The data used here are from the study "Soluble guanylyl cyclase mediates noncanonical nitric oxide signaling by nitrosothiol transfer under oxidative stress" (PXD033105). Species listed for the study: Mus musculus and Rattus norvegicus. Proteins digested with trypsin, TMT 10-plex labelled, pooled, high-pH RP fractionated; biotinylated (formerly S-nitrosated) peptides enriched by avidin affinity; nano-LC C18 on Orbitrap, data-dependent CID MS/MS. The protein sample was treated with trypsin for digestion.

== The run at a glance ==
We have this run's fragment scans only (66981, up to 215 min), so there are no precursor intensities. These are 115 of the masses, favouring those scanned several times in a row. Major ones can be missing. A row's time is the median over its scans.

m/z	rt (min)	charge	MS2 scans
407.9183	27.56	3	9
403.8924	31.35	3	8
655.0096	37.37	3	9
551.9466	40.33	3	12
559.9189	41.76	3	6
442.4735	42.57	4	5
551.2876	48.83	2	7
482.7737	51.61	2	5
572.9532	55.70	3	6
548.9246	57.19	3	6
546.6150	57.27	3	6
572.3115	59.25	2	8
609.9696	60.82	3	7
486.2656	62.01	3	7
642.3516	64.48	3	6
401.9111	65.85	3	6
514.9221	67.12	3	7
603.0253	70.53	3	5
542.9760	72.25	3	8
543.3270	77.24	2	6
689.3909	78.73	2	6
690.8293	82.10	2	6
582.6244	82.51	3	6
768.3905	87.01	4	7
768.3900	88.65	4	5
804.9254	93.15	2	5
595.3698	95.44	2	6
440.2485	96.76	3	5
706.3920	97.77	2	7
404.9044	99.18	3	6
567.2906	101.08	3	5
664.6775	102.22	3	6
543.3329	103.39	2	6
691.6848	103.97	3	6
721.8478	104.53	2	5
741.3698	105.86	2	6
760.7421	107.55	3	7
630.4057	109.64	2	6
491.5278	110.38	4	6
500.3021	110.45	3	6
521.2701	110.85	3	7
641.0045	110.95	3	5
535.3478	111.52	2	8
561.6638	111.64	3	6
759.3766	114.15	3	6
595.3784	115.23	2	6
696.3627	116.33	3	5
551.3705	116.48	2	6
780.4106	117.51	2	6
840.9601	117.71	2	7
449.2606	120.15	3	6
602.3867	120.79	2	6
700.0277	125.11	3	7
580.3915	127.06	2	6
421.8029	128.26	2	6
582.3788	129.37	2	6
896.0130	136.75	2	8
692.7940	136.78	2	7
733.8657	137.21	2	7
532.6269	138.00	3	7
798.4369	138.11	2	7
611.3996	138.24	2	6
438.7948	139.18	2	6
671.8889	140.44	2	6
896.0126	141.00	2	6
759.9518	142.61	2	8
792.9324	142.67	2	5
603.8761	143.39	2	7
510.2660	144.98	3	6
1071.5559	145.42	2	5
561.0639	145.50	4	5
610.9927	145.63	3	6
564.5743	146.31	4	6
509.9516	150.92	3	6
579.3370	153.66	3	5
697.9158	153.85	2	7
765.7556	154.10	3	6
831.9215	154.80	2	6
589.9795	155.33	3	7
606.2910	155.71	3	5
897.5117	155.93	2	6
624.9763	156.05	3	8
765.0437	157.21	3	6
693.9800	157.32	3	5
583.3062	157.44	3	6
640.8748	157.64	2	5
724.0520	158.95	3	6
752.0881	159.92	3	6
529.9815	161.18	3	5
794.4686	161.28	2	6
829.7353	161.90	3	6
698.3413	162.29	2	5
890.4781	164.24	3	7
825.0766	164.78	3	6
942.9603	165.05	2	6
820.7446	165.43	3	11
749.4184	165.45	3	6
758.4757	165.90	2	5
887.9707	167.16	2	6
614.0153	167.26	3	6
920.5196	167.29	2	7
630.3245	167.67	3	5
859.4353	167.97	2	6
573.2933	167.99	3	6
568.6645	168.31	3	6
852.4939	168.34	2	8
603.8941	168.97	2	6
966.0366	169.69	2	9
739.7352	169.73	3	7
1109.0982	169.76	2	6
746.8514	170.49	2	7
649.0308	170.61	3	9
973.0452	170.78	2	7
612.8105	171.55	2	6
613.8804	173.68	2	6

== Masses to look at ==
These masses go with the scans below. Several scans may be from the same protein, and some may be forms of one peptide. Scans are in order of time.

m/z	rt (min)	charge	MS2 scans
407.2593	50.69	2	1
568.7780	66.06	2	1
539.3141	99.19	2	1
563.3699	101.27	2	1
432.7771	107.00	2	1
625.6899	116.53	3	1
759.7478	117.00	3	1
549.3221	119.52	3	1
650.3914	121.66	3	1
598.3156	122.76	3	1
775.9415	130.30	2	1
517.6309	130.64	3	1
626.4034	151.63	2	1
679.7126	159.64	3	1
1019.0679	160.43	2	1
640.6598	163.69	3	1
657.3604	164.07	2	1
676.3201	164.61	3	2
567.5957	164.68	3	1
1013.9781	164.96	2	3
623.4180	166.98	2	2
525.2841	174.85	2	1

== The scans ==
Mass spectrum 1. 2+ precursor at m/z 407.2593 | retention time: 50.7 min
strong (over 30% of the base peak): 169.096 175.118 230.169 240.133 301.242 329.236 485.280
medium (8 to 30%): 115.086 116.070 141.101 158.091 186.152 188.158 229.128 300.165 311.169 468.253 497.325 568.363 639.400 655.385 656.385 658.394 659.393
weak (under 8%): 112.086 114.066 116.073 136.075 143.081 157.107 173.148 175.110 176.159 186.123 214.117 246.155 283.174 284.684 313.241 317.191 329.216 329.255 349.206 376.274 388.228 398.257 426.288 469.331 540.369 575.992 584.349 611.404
Ions assigned: none
Peptide call: not identified

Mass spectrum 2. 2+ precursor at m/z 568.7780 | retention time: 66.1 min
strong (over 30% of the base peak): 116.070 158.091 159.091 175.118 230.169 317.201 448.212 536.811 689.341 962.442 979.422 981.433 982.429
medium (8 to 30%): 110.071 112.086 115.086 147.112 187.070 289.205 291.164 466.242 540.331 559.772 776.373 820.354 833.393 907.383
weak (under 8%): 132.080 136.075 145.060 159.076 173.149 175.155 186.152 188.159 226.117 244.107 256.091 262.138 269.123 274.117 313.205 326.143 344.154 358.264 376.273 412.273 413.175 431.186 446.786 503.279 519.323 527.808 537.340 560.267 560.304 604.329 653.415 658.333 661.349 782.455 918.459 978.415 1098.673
Ions assigned: 112.09 immonium R-17; 158.09 y1-17; 159.09 immonium W; 175.12 y1; 230.17 cleaved tag; 289.21 a1; 317.20 b1; 344.15 y3-17; 431.19 y4-17; 448.21 y4; 503.28 b2; 559.77 precursor-18(2+); 560.27 precursor-17(2+); 560.30 b3; 661.35 a4; 689.34 b4; 776.37 b5; 820.35 y7; 833.39 b6; 962.44 b7
Peptide call: [TMT6plex]-SWGESGER
Match confidence: almost certain
Source protein: Lanosterol 14-alpha demethylase (Cyp51a1, Q64654, Rattus norvegicus)

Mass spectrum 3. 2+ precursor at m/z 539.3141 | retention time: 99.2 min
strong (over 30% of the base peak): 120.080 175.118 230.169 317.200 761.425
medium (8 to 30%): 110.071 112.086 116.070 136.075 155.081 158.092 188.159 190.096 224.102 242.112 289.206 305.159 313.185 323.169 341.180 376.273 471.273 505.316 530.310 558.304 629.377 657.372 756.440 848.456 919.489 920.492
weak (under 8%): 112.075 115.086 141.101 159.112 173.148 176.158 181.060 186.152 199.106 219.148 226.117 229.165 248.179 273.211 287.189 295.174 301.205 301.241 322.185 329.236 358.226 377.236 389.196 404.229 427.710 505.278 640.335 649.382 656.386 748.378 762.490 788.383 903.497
Ions assigned: 112.09 immonium R-17; 120.08 immonium F; 158.09 y1-17; 175.12 y1; 224.10 int(PGS-18); 230.17 cleaved tag; 242.11 int(PGS); 289.21 a1; 295.17 y5-18(2+); 305.16 y2-17; 317.20 b1; 322.19 y2; 341.18 int(PGSV); 404.23 y3-17; 471.27 b3; 530.31 precursor-18(2+); 558.30 b4; 629.38 a5; 657.37 b5; 756.44 b6; 761.43 y7
Peptide call: [TMT6plex]-SPGSVVFR
Match confidence: almost certain
Source protein: Renin receptor (Atp6ap2, Q6AXS4, Rattus norvegicus)

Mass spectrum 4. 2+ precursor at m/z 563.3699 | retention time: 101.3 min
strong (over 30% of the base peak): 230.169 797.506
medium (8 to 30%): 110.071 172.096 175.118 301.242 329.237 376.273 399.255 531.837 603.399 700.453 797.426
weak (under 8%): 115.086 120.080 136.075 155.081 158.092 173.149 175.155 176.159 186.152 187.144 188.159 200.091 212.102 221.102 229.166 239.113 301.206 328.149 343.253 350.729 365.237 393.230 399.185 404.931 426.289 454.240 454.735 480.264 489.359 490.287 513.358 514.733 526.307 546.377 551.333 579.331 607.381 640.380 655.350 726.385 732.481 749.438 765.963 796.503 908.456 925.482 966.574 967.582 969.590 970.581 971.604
Ions assigned: 212.10 int(PGG); 230.17 cleaved tag; 301.24 a1; 329.24 b1; 350.73 y5(2+); 376.27 y1; 399.26 y6(2+); 426.29 b2; 489.36 y2; 546.38 y3; 603.40 y4; 700.45 y5; 797.51 y6
Peptide call: [TMT6plex]-VPPGGLK[TMT6plex]
Match confidence: almost certain
Source protein: Coronin-7 (Coro7, O35828, Rattus norvegicus)

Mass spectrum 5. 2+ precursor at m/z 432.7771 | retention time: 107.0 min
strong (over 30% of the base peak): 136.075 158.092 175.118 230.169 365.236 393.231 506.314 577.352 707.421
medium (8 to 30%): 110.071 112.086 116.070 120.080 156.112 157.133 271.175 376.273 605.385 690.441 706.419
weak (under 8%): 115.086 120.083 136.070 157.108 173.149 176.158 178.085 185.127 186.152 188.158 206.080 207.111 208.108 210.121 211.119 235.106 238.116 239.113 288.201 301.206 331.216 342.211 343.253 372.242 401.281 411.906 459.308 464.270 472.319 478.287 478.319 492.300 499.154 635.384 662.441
Ions assigned: none
Peptide call: unidentified

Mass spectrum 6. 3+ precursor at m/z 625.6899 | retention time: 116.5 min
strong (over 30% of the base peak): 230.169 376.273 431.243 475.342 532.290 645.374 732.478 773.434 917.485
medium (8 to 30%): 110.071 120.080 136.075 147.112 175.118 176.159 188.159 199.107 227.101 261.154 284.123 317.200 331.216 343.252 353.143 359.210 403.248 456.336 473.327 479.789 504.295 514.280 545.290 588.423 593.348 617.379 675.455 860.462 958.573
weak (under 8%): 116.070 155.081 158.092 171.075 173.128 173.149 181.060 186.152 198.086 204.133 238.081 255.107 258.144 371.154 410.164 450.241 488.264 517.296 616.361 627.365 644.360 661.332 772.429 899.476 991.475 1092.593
Ions assigned: 155.08 int(GP); 199.11 int(PE-28); 227.10 int(PE); 230.17 cleaved tag; 258.14 int(GSL); 284.12 int(GPE); 317.20 b1; 371.15 int(SGPE); 376.27 y1; 403.25 a2; 431.24 b2; 475.34 y2; 479.79 y7(2+); 504.30 a3; 514.28 b3-18; 532.29 b3; 588.42 y3; 617.38 a4; 627.37 b4-18; 645.37 b4; 675.46 y4; 732.48 y5; 773.43 b5; 860.46 b6; 899.48 b7-18; 917.49 b7; 958.57 y7
Peptide call: [TMT6plex]-SNTIQSGPEGSLVK[TMT6plex]
Match confidence: almost certain
Source protein: Volume-regulated anion channel subunit LRRC8C (Lrrc8c, Q498T9, Rattus norvegicus)

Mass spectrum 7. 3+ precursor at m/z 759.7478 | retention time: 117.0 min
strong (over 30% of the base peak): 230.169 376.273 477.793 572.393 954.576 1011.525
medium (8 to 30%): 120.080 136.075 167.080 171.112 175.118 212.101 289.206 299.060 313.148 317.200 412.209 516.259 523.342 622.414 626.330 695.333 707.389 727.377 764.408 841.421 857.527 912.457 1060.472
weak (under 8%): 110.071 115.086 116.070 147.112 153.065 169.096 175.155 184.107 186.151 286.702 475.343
Ions assigned: 171.11 int(AV); 184.11 int(PN-28); 212.10 int(PN); 230.17 cleaved tag; 286.70 y3(2+); 289.21 a1; 313.15 int(PNT); 317.20 b1; 376.27 y1; 475.34 y2; 477.79 y7(2+); 572.39 y3; 626.33 b4; 841.42 b6; 857.53 y6; 912.46 b7; 954.58 y7; 1011.53 b8
Peptide call: [TMT6plex]-SPPDQSAVPNTPPSTPVK[TMT6plex]
Match confidence: almost certain
Source protein: Alpha-adducin (Add1, Q63028, Rattus norvegicus)

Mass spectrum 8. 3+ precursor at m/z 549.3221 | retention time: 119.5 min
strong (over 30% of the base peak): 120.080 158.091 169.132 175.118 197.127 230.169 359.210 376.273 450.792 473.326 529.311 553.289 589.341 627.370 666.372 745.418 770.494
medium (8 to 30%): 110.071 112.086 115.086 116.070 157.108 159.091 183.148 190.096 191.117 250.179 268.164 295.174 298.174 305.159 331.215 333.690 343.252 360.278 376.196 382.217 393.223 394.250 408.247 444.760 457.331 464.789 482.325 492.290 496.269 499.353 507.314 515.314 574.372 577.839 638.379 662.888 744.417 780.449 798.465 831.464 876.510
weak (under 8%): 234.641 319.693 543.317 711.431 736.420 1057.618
Ions assigned: 112.09 immonium R-17; 120.08 immonium F; 157.11 y1-18; 158.09 y1-17; 169.13 int(PV-28); 175.12 y1; 197.13 int(PV); 230.17 cleaved tag; 250.18 b2(2+); 268.16 int(PVA); 295.17 y5(2+); 305.16 y2-17; 343.25 b1; 376.20 y3-17; 393.22 y3; 408.25 b5(2+); 464.79 b6(2+); 482.33 b2-17; 492.29 y4; 499.35 b2; 529.31 b7(2+); 543.32 precursor-18(3+); 577.84 b8(2+); 589.34 y5; 627.37 b9(2+); 662.89 b10(2+); 711.43 b4-17; 736.42 b11(2+); 798.47 b5-17; 831.46 y7; 1057.62 b7
Peptide call: [TMT6plex]-LRQTSLEPVAFR
Match confidence: almost certain
Source protein: Coronin-7 (Coro7, O35828, Rattus norvegicus)

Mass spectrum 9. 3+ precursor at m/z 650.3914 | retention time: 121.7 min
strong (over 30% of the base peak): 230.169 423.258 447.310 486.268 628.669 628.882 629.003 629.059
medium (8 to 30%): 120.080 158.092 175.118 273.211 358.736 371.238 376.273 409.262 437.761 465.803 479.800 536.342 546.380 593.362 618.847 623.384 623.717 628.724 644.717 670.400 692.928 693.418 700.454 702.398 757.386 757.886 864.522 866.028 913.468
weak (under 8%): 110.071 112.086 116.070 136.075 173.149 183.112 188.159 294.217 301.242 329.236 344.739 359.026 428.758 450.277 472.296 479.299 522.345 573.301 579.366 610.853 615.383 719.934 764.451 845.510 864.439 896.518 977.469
Ions assigned: 230.17 cleaved tag; 294.22 b1(2+); 358.74 b2(2+); 376.27 y1; 423.26 b3(2+); 447.31 y2; 479.80 b4(2+); 536.34 b5(2+); 546.38 y3; 593.36 b6(2+); 628.88 b7(2+); 629.06 precursor-64(3+); 644.72 precursor-17(3+); 693.42 y4; 700.45 y5-64; 702.40 b8(2+); 764.45 y5; 845.51 b3
Peptide call: [TMT6plex]-K[TMT6plex]EELLNAM[Oxidation]VAK[TMT6plex]
Match confidence: almost certain
Source protein: Coronin-7 (Coro7, O35828, Rattus norvegicus)

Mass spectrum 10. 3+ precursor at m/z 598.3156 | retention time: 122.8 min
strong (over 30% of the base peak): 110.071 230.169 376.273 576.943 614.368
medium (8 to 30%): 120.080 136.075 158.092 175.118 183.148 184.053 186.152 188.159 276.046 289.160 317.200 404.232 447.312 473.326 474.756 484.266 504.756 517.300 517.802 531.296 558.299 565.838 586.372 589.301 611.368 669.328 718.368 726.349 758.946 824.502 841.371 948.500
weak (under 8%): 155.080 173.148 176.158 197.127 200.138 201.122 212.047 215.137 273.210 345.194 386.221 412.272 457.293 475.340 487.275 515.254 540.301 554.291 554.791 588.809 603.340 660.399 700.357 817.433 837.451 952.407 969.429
Ions assigned: 158.09 y1-17; 175.12 y1; 230.17 cleaved tag; 289.16 y3; 317.20 b1; 386.22 b2-18; 404.23 b2; 515.25 y5; 586.37 a4; 614.37 b4; 669.33 y7; 726.35 y8; 824.50 b6; 841.37 y9; 952.41 y10-17; 969.43 y10
Peptide call: [TMT6plex]-SSPLPLQDGPGPEGGR
Match confidence: almost certain
Source protein: Coronin-7 (Coro7, O35828, Rattus norvegicus)

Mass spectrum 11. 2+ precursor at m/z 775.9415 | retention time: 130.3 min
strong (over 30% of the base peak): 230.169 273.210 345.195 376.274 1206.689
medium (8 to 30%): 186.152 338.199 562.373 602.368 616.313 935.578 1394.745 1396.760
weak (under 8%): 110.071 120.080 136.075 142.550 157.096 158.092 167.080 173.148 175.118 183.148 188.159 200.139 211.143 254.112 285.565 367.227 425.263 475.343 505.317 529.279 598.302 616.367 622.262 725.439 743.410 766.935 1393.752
Ions assigned: 136.08 immonium Y; 230.17 cleaved tag; 345.20 b1; 376.27 y1; 475.34 y2; 529.28 b3; 562.37 y3; 598.30 b4-18; 616.31 b4; 725.44 y4; 766.94 precursor-18(2+); 935.58 y6; 1206.69 y9
Peptide call: [TMT6plex]-DPSSPLYSVK[TMT6plex]
Match confidence: almost certain
Source protein: ATP-dependent RNA helicase DDX19A (Ddx19a, Q61655, Mus musculus) (or a close relative)

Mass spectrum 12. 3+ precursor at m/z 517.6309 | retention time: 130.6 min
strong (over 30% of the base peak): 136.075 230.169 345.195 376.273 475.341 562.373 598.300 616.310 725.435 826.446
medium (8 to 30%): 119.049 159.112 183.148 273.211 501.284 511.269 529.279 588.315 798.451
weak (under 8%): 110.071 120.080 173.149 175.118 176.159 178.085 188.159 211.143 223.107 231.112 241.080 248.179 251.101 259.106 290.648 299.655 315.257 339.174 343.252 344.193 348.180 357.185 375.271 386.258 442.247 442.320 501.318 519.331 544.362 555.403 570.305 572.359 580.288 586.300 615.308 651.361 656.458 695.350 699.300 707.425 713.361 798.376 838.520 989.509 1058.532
The same neutral mass as scan 11, in a different charge state and at about the same time. Recurring here: scan 11's b1, b3, b4, y1, y2, y3 and y4.
Ions assigned: 136.08 immonium Y; 183.15 int(PL-28); 211.14 int(PL); 223.11 int(YS-28); 230.17 cleaved tag; 251.10 int(YS); 345.20 b1; 376.27 y1; 442.25 b2; 475.34 y2; 501.28 a3; 511.27 b3-18; 529.28 b3; 544.36 y3-18; 562.37 y3; 588.32 a4; 598.30 b4-18; 616.31 b4; 695.35 b5-18; 707.43 y4-18; 713.36 b5; 725.44 y4; 798.45 a6; 826.45 b6; 838.52 y5; 989.51 b7; 1058.53 b8-18
Peptide call: [TMT6plex]-DPSSPLYSVK[TMT6plex]
Match confidence: almost certain
Source protein: ATP-dependent RNA helicase DDX19A (Ddx19a, Q61655, Mus musculus) (or a close relative)

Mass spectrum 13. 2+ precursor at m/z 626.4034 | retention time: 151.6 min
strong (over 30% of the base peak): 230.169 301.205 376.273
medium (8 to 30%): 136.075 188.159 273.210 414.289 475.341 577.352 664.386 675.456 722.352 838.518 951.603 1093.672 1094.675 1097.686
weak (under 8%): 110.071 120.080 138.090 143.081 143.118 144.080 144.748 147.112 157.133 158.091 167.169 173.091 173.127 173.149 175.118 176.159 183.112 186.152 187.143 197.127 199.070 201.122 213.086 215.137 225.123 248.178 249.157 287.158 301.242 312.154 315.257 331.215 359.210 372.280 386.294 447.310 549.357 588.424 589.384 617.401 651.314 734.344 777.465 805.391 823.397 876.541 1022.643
Ions assigned: 136.08 immonium Y; 173.13 int(SL-28); 183.11 int(SL-18); 201.12 int(SL); 230.17 cleaved tag; 273.21 a1; 301.21 b1; 376.27 y1; 386.29 a2; 414.29 b2; 475.34 y2; 549.36 a3; 577.35 b3; 588.42 y3; 617.40 precursor-18(2+); 664.39 b4; 675.46 y4; 777.47 b5; 838.52 y5; 876.54 b6; 951.60 y6
Peptide call: [TMT6plex]-ALYSLVK[TMT6plex]
Match confidence: almost certain
Source protein: Lipid droplet-associated hydrolase (Ldah, Q5HZX7, Rattus norvegicus)

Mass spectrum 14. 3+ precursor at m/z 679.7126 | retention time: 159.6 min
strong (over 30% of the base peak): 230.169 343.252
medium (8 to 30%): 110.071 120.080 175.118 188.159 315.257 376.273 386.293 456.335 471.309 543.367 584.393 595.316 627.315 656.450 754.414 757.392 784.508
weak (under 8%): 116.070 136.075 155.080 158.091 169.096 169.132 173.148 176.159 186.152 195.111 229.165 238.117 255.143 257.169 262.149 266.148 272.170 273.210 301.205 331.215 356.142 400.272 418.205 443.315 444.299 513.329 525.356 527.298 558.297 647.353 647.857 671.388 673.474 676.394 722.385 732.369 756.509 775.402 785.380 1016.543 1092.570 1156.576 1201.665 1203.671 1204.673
Ions assigned: 158.09 y1-17; 175.12 y1; 230.17 cleaved tag; 255.14 y2-17; 272.17 y2; 315.26 a1; 343.25 b1; 456.34 b2; 525.36 b3-18; 543.37 b3; 558.30 y5; 595.32 y12-64(2+); 627.32 y12(2+); 656.45 b4; 754.41 y7; 756.51 a5; 784.51 b5; 1092.57 y11-64; 1156.58 y11
Peptide call: [TMT6plex]-LLSLQPPGM[Oxidation]TPVSQAPR
Match confidence: almost certain
Source protein: Coronin-7 (Coro7, O35828, Rattus norvegicus)

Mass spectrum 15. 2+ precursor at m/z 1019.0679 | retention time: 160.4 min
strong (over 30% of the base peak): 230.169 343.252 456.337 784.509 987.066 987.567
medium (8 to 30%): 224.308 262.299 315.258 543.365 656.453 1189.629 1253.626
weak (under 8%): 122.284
Same neutral mass as scan 14, at another charge. The peaks in common include that scan's b1, b2, b3, b4 and b5.
Ions assigned: 230.17 cleaved tag; 315.26 a1; 343.25 b1; 456.34 b2; 543.37 b3; 656.45 b4; 784.51 b5; 987.07 precursor-64(2+); 987.57 precursor-64(2+) M+1; 1189.63 y12-64; 1253.63 y12
Peptide call: [TMT6plex]-LLSLQPPGM[Oxidation]TPVSQAPR
Match confidence: highly likely
Source protein: Coronin-7 (Coro7, O35828, Rattus norvegicus)

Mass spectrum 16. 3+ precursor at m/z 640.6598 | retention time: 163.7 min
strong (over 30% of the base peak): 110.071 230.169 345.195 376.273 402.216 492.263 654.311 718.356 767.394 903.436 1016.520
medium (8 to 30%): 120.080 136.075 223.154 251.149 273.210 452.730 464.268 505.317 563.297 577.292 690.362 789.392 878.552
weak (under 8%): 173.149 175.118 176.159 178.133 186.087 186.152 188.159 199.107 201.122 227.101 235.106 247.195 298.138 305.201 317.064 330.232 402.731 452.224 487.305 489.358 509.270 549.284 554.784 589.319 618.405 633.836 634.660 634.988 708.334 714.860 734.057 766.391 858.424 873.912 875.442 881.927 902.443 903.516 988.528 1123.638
Ions assigned: 110.07 immonium H; 120.08 immonium F; 186.09 int(AN); 199.11 int(PE-28); 223.15 int(LH-28); 227.10 int(PE); 230.17 cleaved tag; 251.15 int(LH); 298.14 int(PEA); 345.20 b1; 376.27 y1; 452.73 y5(2+); 464.27 a2; 487.31 y2-18; 492.26 b2; 505.32 y2; 509.27 y6(2+); 577.29 b8(2+); 589.32 b3; 633.84 b9(2+); 634.66 precursor-18(3+); 634.99 precursor-17(3+); 654.31 y3; 690.36 a4; 708.33 b10(2+); 714.86 y10(2+); 718.36 b4; 767.39 y4; 789.39 b5; 875.44 a6; 903.44 b6; 988.53 a7; 1016.52 b7
Peptide call: [TMT6plex]-DFPEANLHLC[Methylthio]EK[TMT6plex]
Match confidence: almost certain
Source protein: Lipid droplet-associated hydrolase (Ldah, Q5HZX7, Rattus norvegicus)

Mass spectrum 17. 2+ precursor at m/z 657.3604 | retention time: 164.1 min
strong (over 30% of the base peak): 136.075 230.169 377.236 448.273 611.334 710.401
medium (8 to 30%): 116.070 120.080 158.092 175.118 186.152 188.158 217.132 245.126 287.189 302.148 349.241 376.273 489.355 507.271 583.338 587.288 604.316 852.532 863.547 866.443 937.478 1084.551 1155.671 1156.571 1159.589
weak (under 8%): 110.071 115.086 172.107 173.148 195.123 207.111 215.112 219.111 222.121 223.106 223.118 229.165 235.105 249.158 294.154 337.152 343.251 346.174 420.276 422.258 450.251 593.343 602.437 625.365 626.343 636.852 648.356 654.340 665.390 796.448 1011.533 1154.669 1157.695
Ions assigned: 120.08 immonium F; 136.08 immonium Y; 158.09 y1-17; 175.12 y1; 207.11 int(AY-28); 215.11 y2-17; 217.13 int(PF-28); 230.17 cleaved tag; 235.11 int(AY); 245.13 int(PF); 302.15 int(PFG); 349.24 a1; 377.24 b1; 420.28 a2; 448.27 b2; 583.34 a3; 587.29 y6-17; 604.32 y6; 611.33 b3; 648.36 precursor-18(2+); 710.40 b4; 866.44 y8; 937.48 y9; 1011.53 b7
Peptide call: [TMT6plex]-FAYVPFGAGR
Match confidence: almost certain
Source protein: Lanosterol 14-alpha demethylase (Cyp51a1, Q64654, Rattus norvegicus)
Probably mixed in: [TMT6plex]-GYGFGLIK[TMT6plex] (2+, m/z 656.90): 376.27 y1; 450.25 b2; 489.36 y2; 507.27 b3; 602.44 y3; 654.34 b4; 863.55 y6

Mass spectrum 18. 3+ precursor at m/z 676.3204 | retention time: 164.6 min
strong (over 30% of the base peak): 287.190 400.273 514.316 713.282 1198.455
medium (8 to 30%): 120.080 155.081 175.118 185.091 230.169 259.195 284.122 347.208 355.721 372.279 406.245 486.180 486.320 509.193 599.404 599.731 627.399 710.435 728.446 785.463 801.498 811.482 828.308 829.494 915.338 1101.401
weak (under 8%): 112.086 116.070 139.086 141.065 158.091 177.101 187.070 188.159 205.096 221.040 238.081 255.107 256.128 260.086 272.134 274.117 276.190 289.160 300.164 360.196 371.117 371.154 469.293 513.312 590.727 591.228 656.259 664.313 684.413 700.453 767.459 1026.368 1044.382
Ions assigned: 112.09 immonium R-17; 120.08 immonium F; 155.08 int(PG); 158.09 y1-17; 175.12 y1; 177.10 int(GF-28); 187.07 int(GE); 205.10 int(GF); 221.04 int(C[Methylthio]A); 230.17 cleaved tag; 256.13 int(TPG); 259.20 a1; 260.09 int(SDG); 272.13 y2-17; 284.12 int(PGE); 287.19 b1; 289.16 y2; 360.20 y3; 371.15 int(PGES); 372.28 a2; 400.27 b2; 486.18 int(PGESD); 486.32 a3; 509.19 y4; 514.32 b3; 590.73 y11-18(2+); 591.23 y11-18(2+) M+1; 599.40 a4; 599.73 y11(2+); 627.40 b4; 656.26 y5; 700.45 a5; 710.44 b5-18; 713.28 y6; 728.45 b5; 801.50 a6; 811.48 b6-18; 828.31 y7; 829.49 b6; 915.34 y8; 1026.37 y9-18; 1044.38 y9; 1101.40 y10; 1198.46 y11
Peptide call: [TMT6plex]-GLNLTTPGESDGFC[Methylthio]ANR
Match confidence: almost certain
Source protein: Coronin-7 (Coro7, O35828, Rattus norvegicus)

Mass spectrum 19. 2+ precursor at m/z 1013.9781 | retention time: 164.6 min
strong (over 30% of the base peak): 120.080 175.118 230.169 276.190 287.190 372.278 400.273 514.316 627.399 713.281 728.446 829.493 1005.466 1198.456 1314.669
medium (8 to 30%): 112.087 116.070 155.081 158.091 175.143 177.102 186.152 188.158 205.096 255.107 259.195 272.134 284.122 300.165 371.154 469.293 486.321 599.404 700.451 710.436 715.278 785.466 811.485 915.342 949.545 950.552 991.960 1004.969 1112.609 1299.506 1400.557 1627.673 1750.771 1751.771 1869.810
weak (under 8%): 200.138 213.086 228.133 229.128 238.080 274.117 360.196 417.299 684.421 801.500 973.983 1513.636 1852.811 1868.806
Same neutral mass as scan 18, at another charge and at about the same time. Shared peaks include that scan's b4, b5, b6, y1, y3, y6, y8 and y11.
Ions assigned: 112.09 immonium R-17; 120.08 immonium F; 155.08 int(PG); 158.09 y1-17; 175.12 y1; 177.10 int(GF-28); 200.14 int(LN-28); 205.10 int(GF); 228.13 int(LN); 230.17 cleaved tag; 259.20 a1; 272.13 y2-17; 284.12 int(PGE); 287.19 b1; 360.20 y3; 371.15 int(PGES); 372.28 a2; 400.27 b2; 486.32 a3; 514.32 b3; 599.40 a4; 627.40 b4; 700.45 a5; 710.44 b5-18; 713.28 y6; 728.45 b5; 801.50 a6; 811.49 b6-18; 829.49 b6; 915.34 y8; 1004.97 precursor-18(2+); 1005.47 precursor-17(2+); 1112.61 b9; 1198.46 y11; 1299.51 y12; 1314.67 b11; 1400.56 y13; 1513.64 y14; 1627.67 y15
Peptide call: [TMT6plex]-GLNLTTPGESDGFC[Methylthio]ANR
Match confidence: almost certain
Source protein: Coronin-7 (Coro7, O35828, Rattus norvegicus)

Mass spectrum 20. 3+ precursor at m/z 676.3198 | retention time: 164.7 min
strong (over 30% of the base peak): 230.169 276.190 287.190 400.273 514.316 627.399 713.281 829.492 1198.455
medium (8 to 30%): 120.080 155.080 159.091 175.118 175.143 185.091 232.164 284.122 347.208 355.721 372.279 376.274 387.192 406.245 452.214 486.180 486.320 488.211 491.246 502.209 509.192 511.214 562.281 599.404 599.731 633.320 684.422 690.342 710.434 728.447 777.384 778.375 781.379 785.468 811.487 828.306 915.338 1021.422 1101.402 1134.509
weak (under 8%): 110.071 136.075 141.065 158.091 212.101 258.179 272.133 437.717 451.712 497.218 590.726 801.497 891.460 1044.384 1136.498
Same precursor as scan 18 and at about the same time. The peaks in common include scan 18's y4, y6, y7, y8, y9, y10, y11 and y11(2+).
Ions assigned: 120.08 immonium F; 155.08 int(PG); 158.09 y1-17; 175.12 y1; 230.17 cleaved tag; 272.13 y2-17; 284.12 int(PGE); 287.19 b1; 372.28 a2; 400.27 b2; 486.18 int(PGESD); 486.32 a3; 509.19 y4; 514.32 b3; 590.73 y11-18(2+); 599.40 a4; 599.73 y11(2+); 627.40 b4; 710.43 b5-18; 713.28 y6; 728.45 b5; 801.50 a6; 811.49 b6-18; 828.31 y7; 829.49 b6; 915.34 y8; 1044.38 y9; 1101.40 y10; 1198.46 y11
Peptide call: [TMT6plex]-GLNLTTPGESDGFC[Methylthio]ANR
Match confidence: almost certain
Source protein: Coronin-7 (Coro7, O35828, Rattus norvegicus)

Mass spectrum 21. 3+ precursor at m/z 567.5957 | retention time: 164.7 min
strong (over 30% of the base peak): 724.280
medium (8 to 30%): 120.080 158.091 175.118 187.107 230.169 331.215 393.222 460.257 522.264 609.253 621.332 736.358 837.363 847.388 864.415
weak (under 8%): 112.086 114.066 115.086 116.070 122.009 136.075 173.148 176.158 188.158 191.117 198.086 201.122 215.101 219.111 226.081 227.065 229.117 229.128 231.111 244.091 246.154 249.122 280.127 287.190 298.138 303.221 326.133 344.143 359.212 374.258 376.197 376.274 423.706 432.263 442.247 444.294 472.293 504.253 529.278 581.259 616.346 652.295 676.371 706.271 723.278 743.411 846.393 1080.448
Ions assigned: 112.09 immonium R-17; 120.08 immonium F; 158.09 y1-17; 175.12 y1; 187.11 int(DV-28); 191.12 int(FA-28); 201.12 int(DI-28); 215.10 int(DV); 219.11 int(FA); 229.12 int(DI); 229.13 y2-17; 230.17 cleaved tag; 244.09 int(QD); 246.15 y2; 303.22 a1; 326.13 int(DVE-18); 331.22 b1; 344.14 int(DVE); 376.20 y3-17; 393.22 y3; 423.71 y7-18(2+); 432.26 a2; 442.25 b2-18; 460.26 b2; 504.25 y4-18; 522.26 y4; 581.26 a3; 609.25 b3; 621.33 y5; 706.27 b4-18; 724.28 b4; 736.36 y6; 837.36 b5; 847.39 y7-17; 864.42 y7; 1080.45 b7
Peptide call: [TMT6plex]-TEC[Methylthio]DIQDVEFAR
Match confidence: almost certain
Source protein: Coronin-7 (Coro7, O35828, Rattus norvegicus)

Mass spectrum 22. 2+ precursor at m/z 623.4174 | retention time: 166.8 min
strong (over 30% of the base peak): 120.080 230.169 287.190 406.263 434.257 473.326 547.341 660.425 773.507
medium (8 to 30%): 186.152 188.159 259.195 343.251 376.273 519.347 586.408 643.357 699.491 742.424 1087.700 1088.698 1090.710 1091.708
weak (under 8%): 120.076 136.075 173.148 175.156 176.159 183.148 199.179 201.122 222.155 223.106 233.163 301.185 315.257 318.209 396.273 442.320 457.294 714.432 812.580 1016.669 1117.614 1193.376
Ions assigned: 120.08 immonium F; 230.17 cleaved tag; 259.20 a1; 287.19 b1; 376.27 y1; 406.26 a2; 434.26 b2; 473.33 y2; 519.35 a3; 547.34 b3; 586.41 y3; 660.43 b4; 699.49 y4; 773.51 b5; 812.58 y5
Peptide call: [TMT6plex]-GFILLPK[TMT6plex]
Match confidence: almost certain
Source protein: Coronin-7 (Coro7, O35828, Rattus norvegicus)

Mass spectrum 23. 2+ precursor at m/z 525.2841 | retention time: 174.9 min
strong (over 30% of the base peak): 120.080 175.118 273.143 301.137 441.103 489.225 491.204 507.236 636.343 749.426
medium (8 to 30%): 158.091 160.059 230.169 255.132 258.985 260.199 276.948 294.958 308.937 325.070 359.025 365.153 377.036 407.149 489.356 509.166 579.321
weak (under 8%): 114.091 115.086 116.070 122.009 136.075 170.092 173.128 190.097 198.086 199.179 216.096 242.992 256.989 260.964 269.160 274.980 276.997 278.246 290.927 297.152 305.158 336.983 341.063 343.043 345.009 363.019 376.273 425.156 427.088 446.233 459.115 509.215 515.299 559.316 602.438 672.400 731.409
Ions assigned: none
Peptide call: unknown

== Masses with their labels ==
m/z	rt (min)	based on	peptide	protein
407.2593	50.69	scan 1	unknown	-
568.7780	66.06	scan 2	[TMT6plex]-SWGESGER	Cyp51a1
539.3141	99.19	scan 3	[TMT6plex]-SPGSVVFR	Atp6ap2
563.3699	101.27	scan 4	[TMT6plex]-VPPGGLK[TMT6plex]	Coro7
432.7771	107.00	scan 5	unknown	-
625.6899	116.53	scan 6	[TMT6plex]-SNTIQSGPEGSLVK[TMT6plex]	Lrrc8c
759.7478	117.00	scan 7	[TMT6plex]-SPPDQSAVPNTPPSTPVK[TMT6plex]	Add1
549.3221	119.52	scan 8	[TMT6plex]-LRQTSLEPVAFR	Coro7
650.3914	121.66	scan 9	[TMT6plex]-K[TMT6plex]EELLNAM[Oxidation]VAK[TMT6plex]	Coro7
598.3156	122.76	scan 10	[TMT6plex]-SSPLPLQDGPGPEGGR	Coro7
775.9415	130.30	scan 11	[TMT6plex]-DPSSPLYSVK[TMT6plex]	Ddx19a (or a close relative)
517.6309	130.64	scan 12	[TMT6plex]-DPSSPLYSVK[TMT6plex]	Ddx19a (or a close relative)
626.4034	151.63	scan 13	[TMT6plex]-ALYSLVK[TMT6plex]	Ldah
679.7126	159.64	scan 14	[TMT6plex]-LLSLQPPGM[Oxidation]TPVSQAPR	Coro7
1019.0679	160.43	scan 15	[TMT6plex]-LLSLQPPGM[Oxidation]TPVSQAPR	Coro7
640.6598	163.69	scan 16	[TMT6plex]-DFPEANLHLC[Methylthio]EK[TMT6plex]	Ldah
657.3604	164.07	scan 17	[TMT6plex]-FAYVPFGAGR	Cyp51a1
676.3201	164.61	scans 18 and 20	[TMT6plex]-GLNLTTPGESDGFC[Methylthio]ANR	Coro7
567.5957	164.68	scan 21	[TMT6plex]-TEC[Methylthio]DIQDVEFAR	Coro7
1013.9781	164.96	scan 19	[TMT6plex]-GLNLTTPGESDGFC[Methylthio]ANR	Coro7
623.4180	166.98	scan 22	[TMT6plex]-GFILLPK[TMT6plex]	Coro7
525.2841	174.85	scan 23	unknown	-

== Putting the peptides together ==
- Scans 2 and 17: 2 peptides of Lanosterol 14-alpha demethylase (Cyp51a1, Q64654, Rattus norvegicus). These scans cover residues 185-192 and 437-446 of its 503 residues.
- Scans 4, 8, 9, 10, 14, 15, 18, 19, 20, 21 and 22: 8 peptides of Coronin-7 (Coro7, O35828, Rattus norvegicus). These scans cover residues 489-505, 571-577, 665-680, 778-796, 800-811, 851-867 and 890-900 of its 922 residues.
- Scans 13 and 16: 2 peptides of Lipid droplet-associated hydrolase (Ldah, Q5HZX7, Rattus norvegicus). These scans cover residues 66-72 and 285-296 of its 325 residues.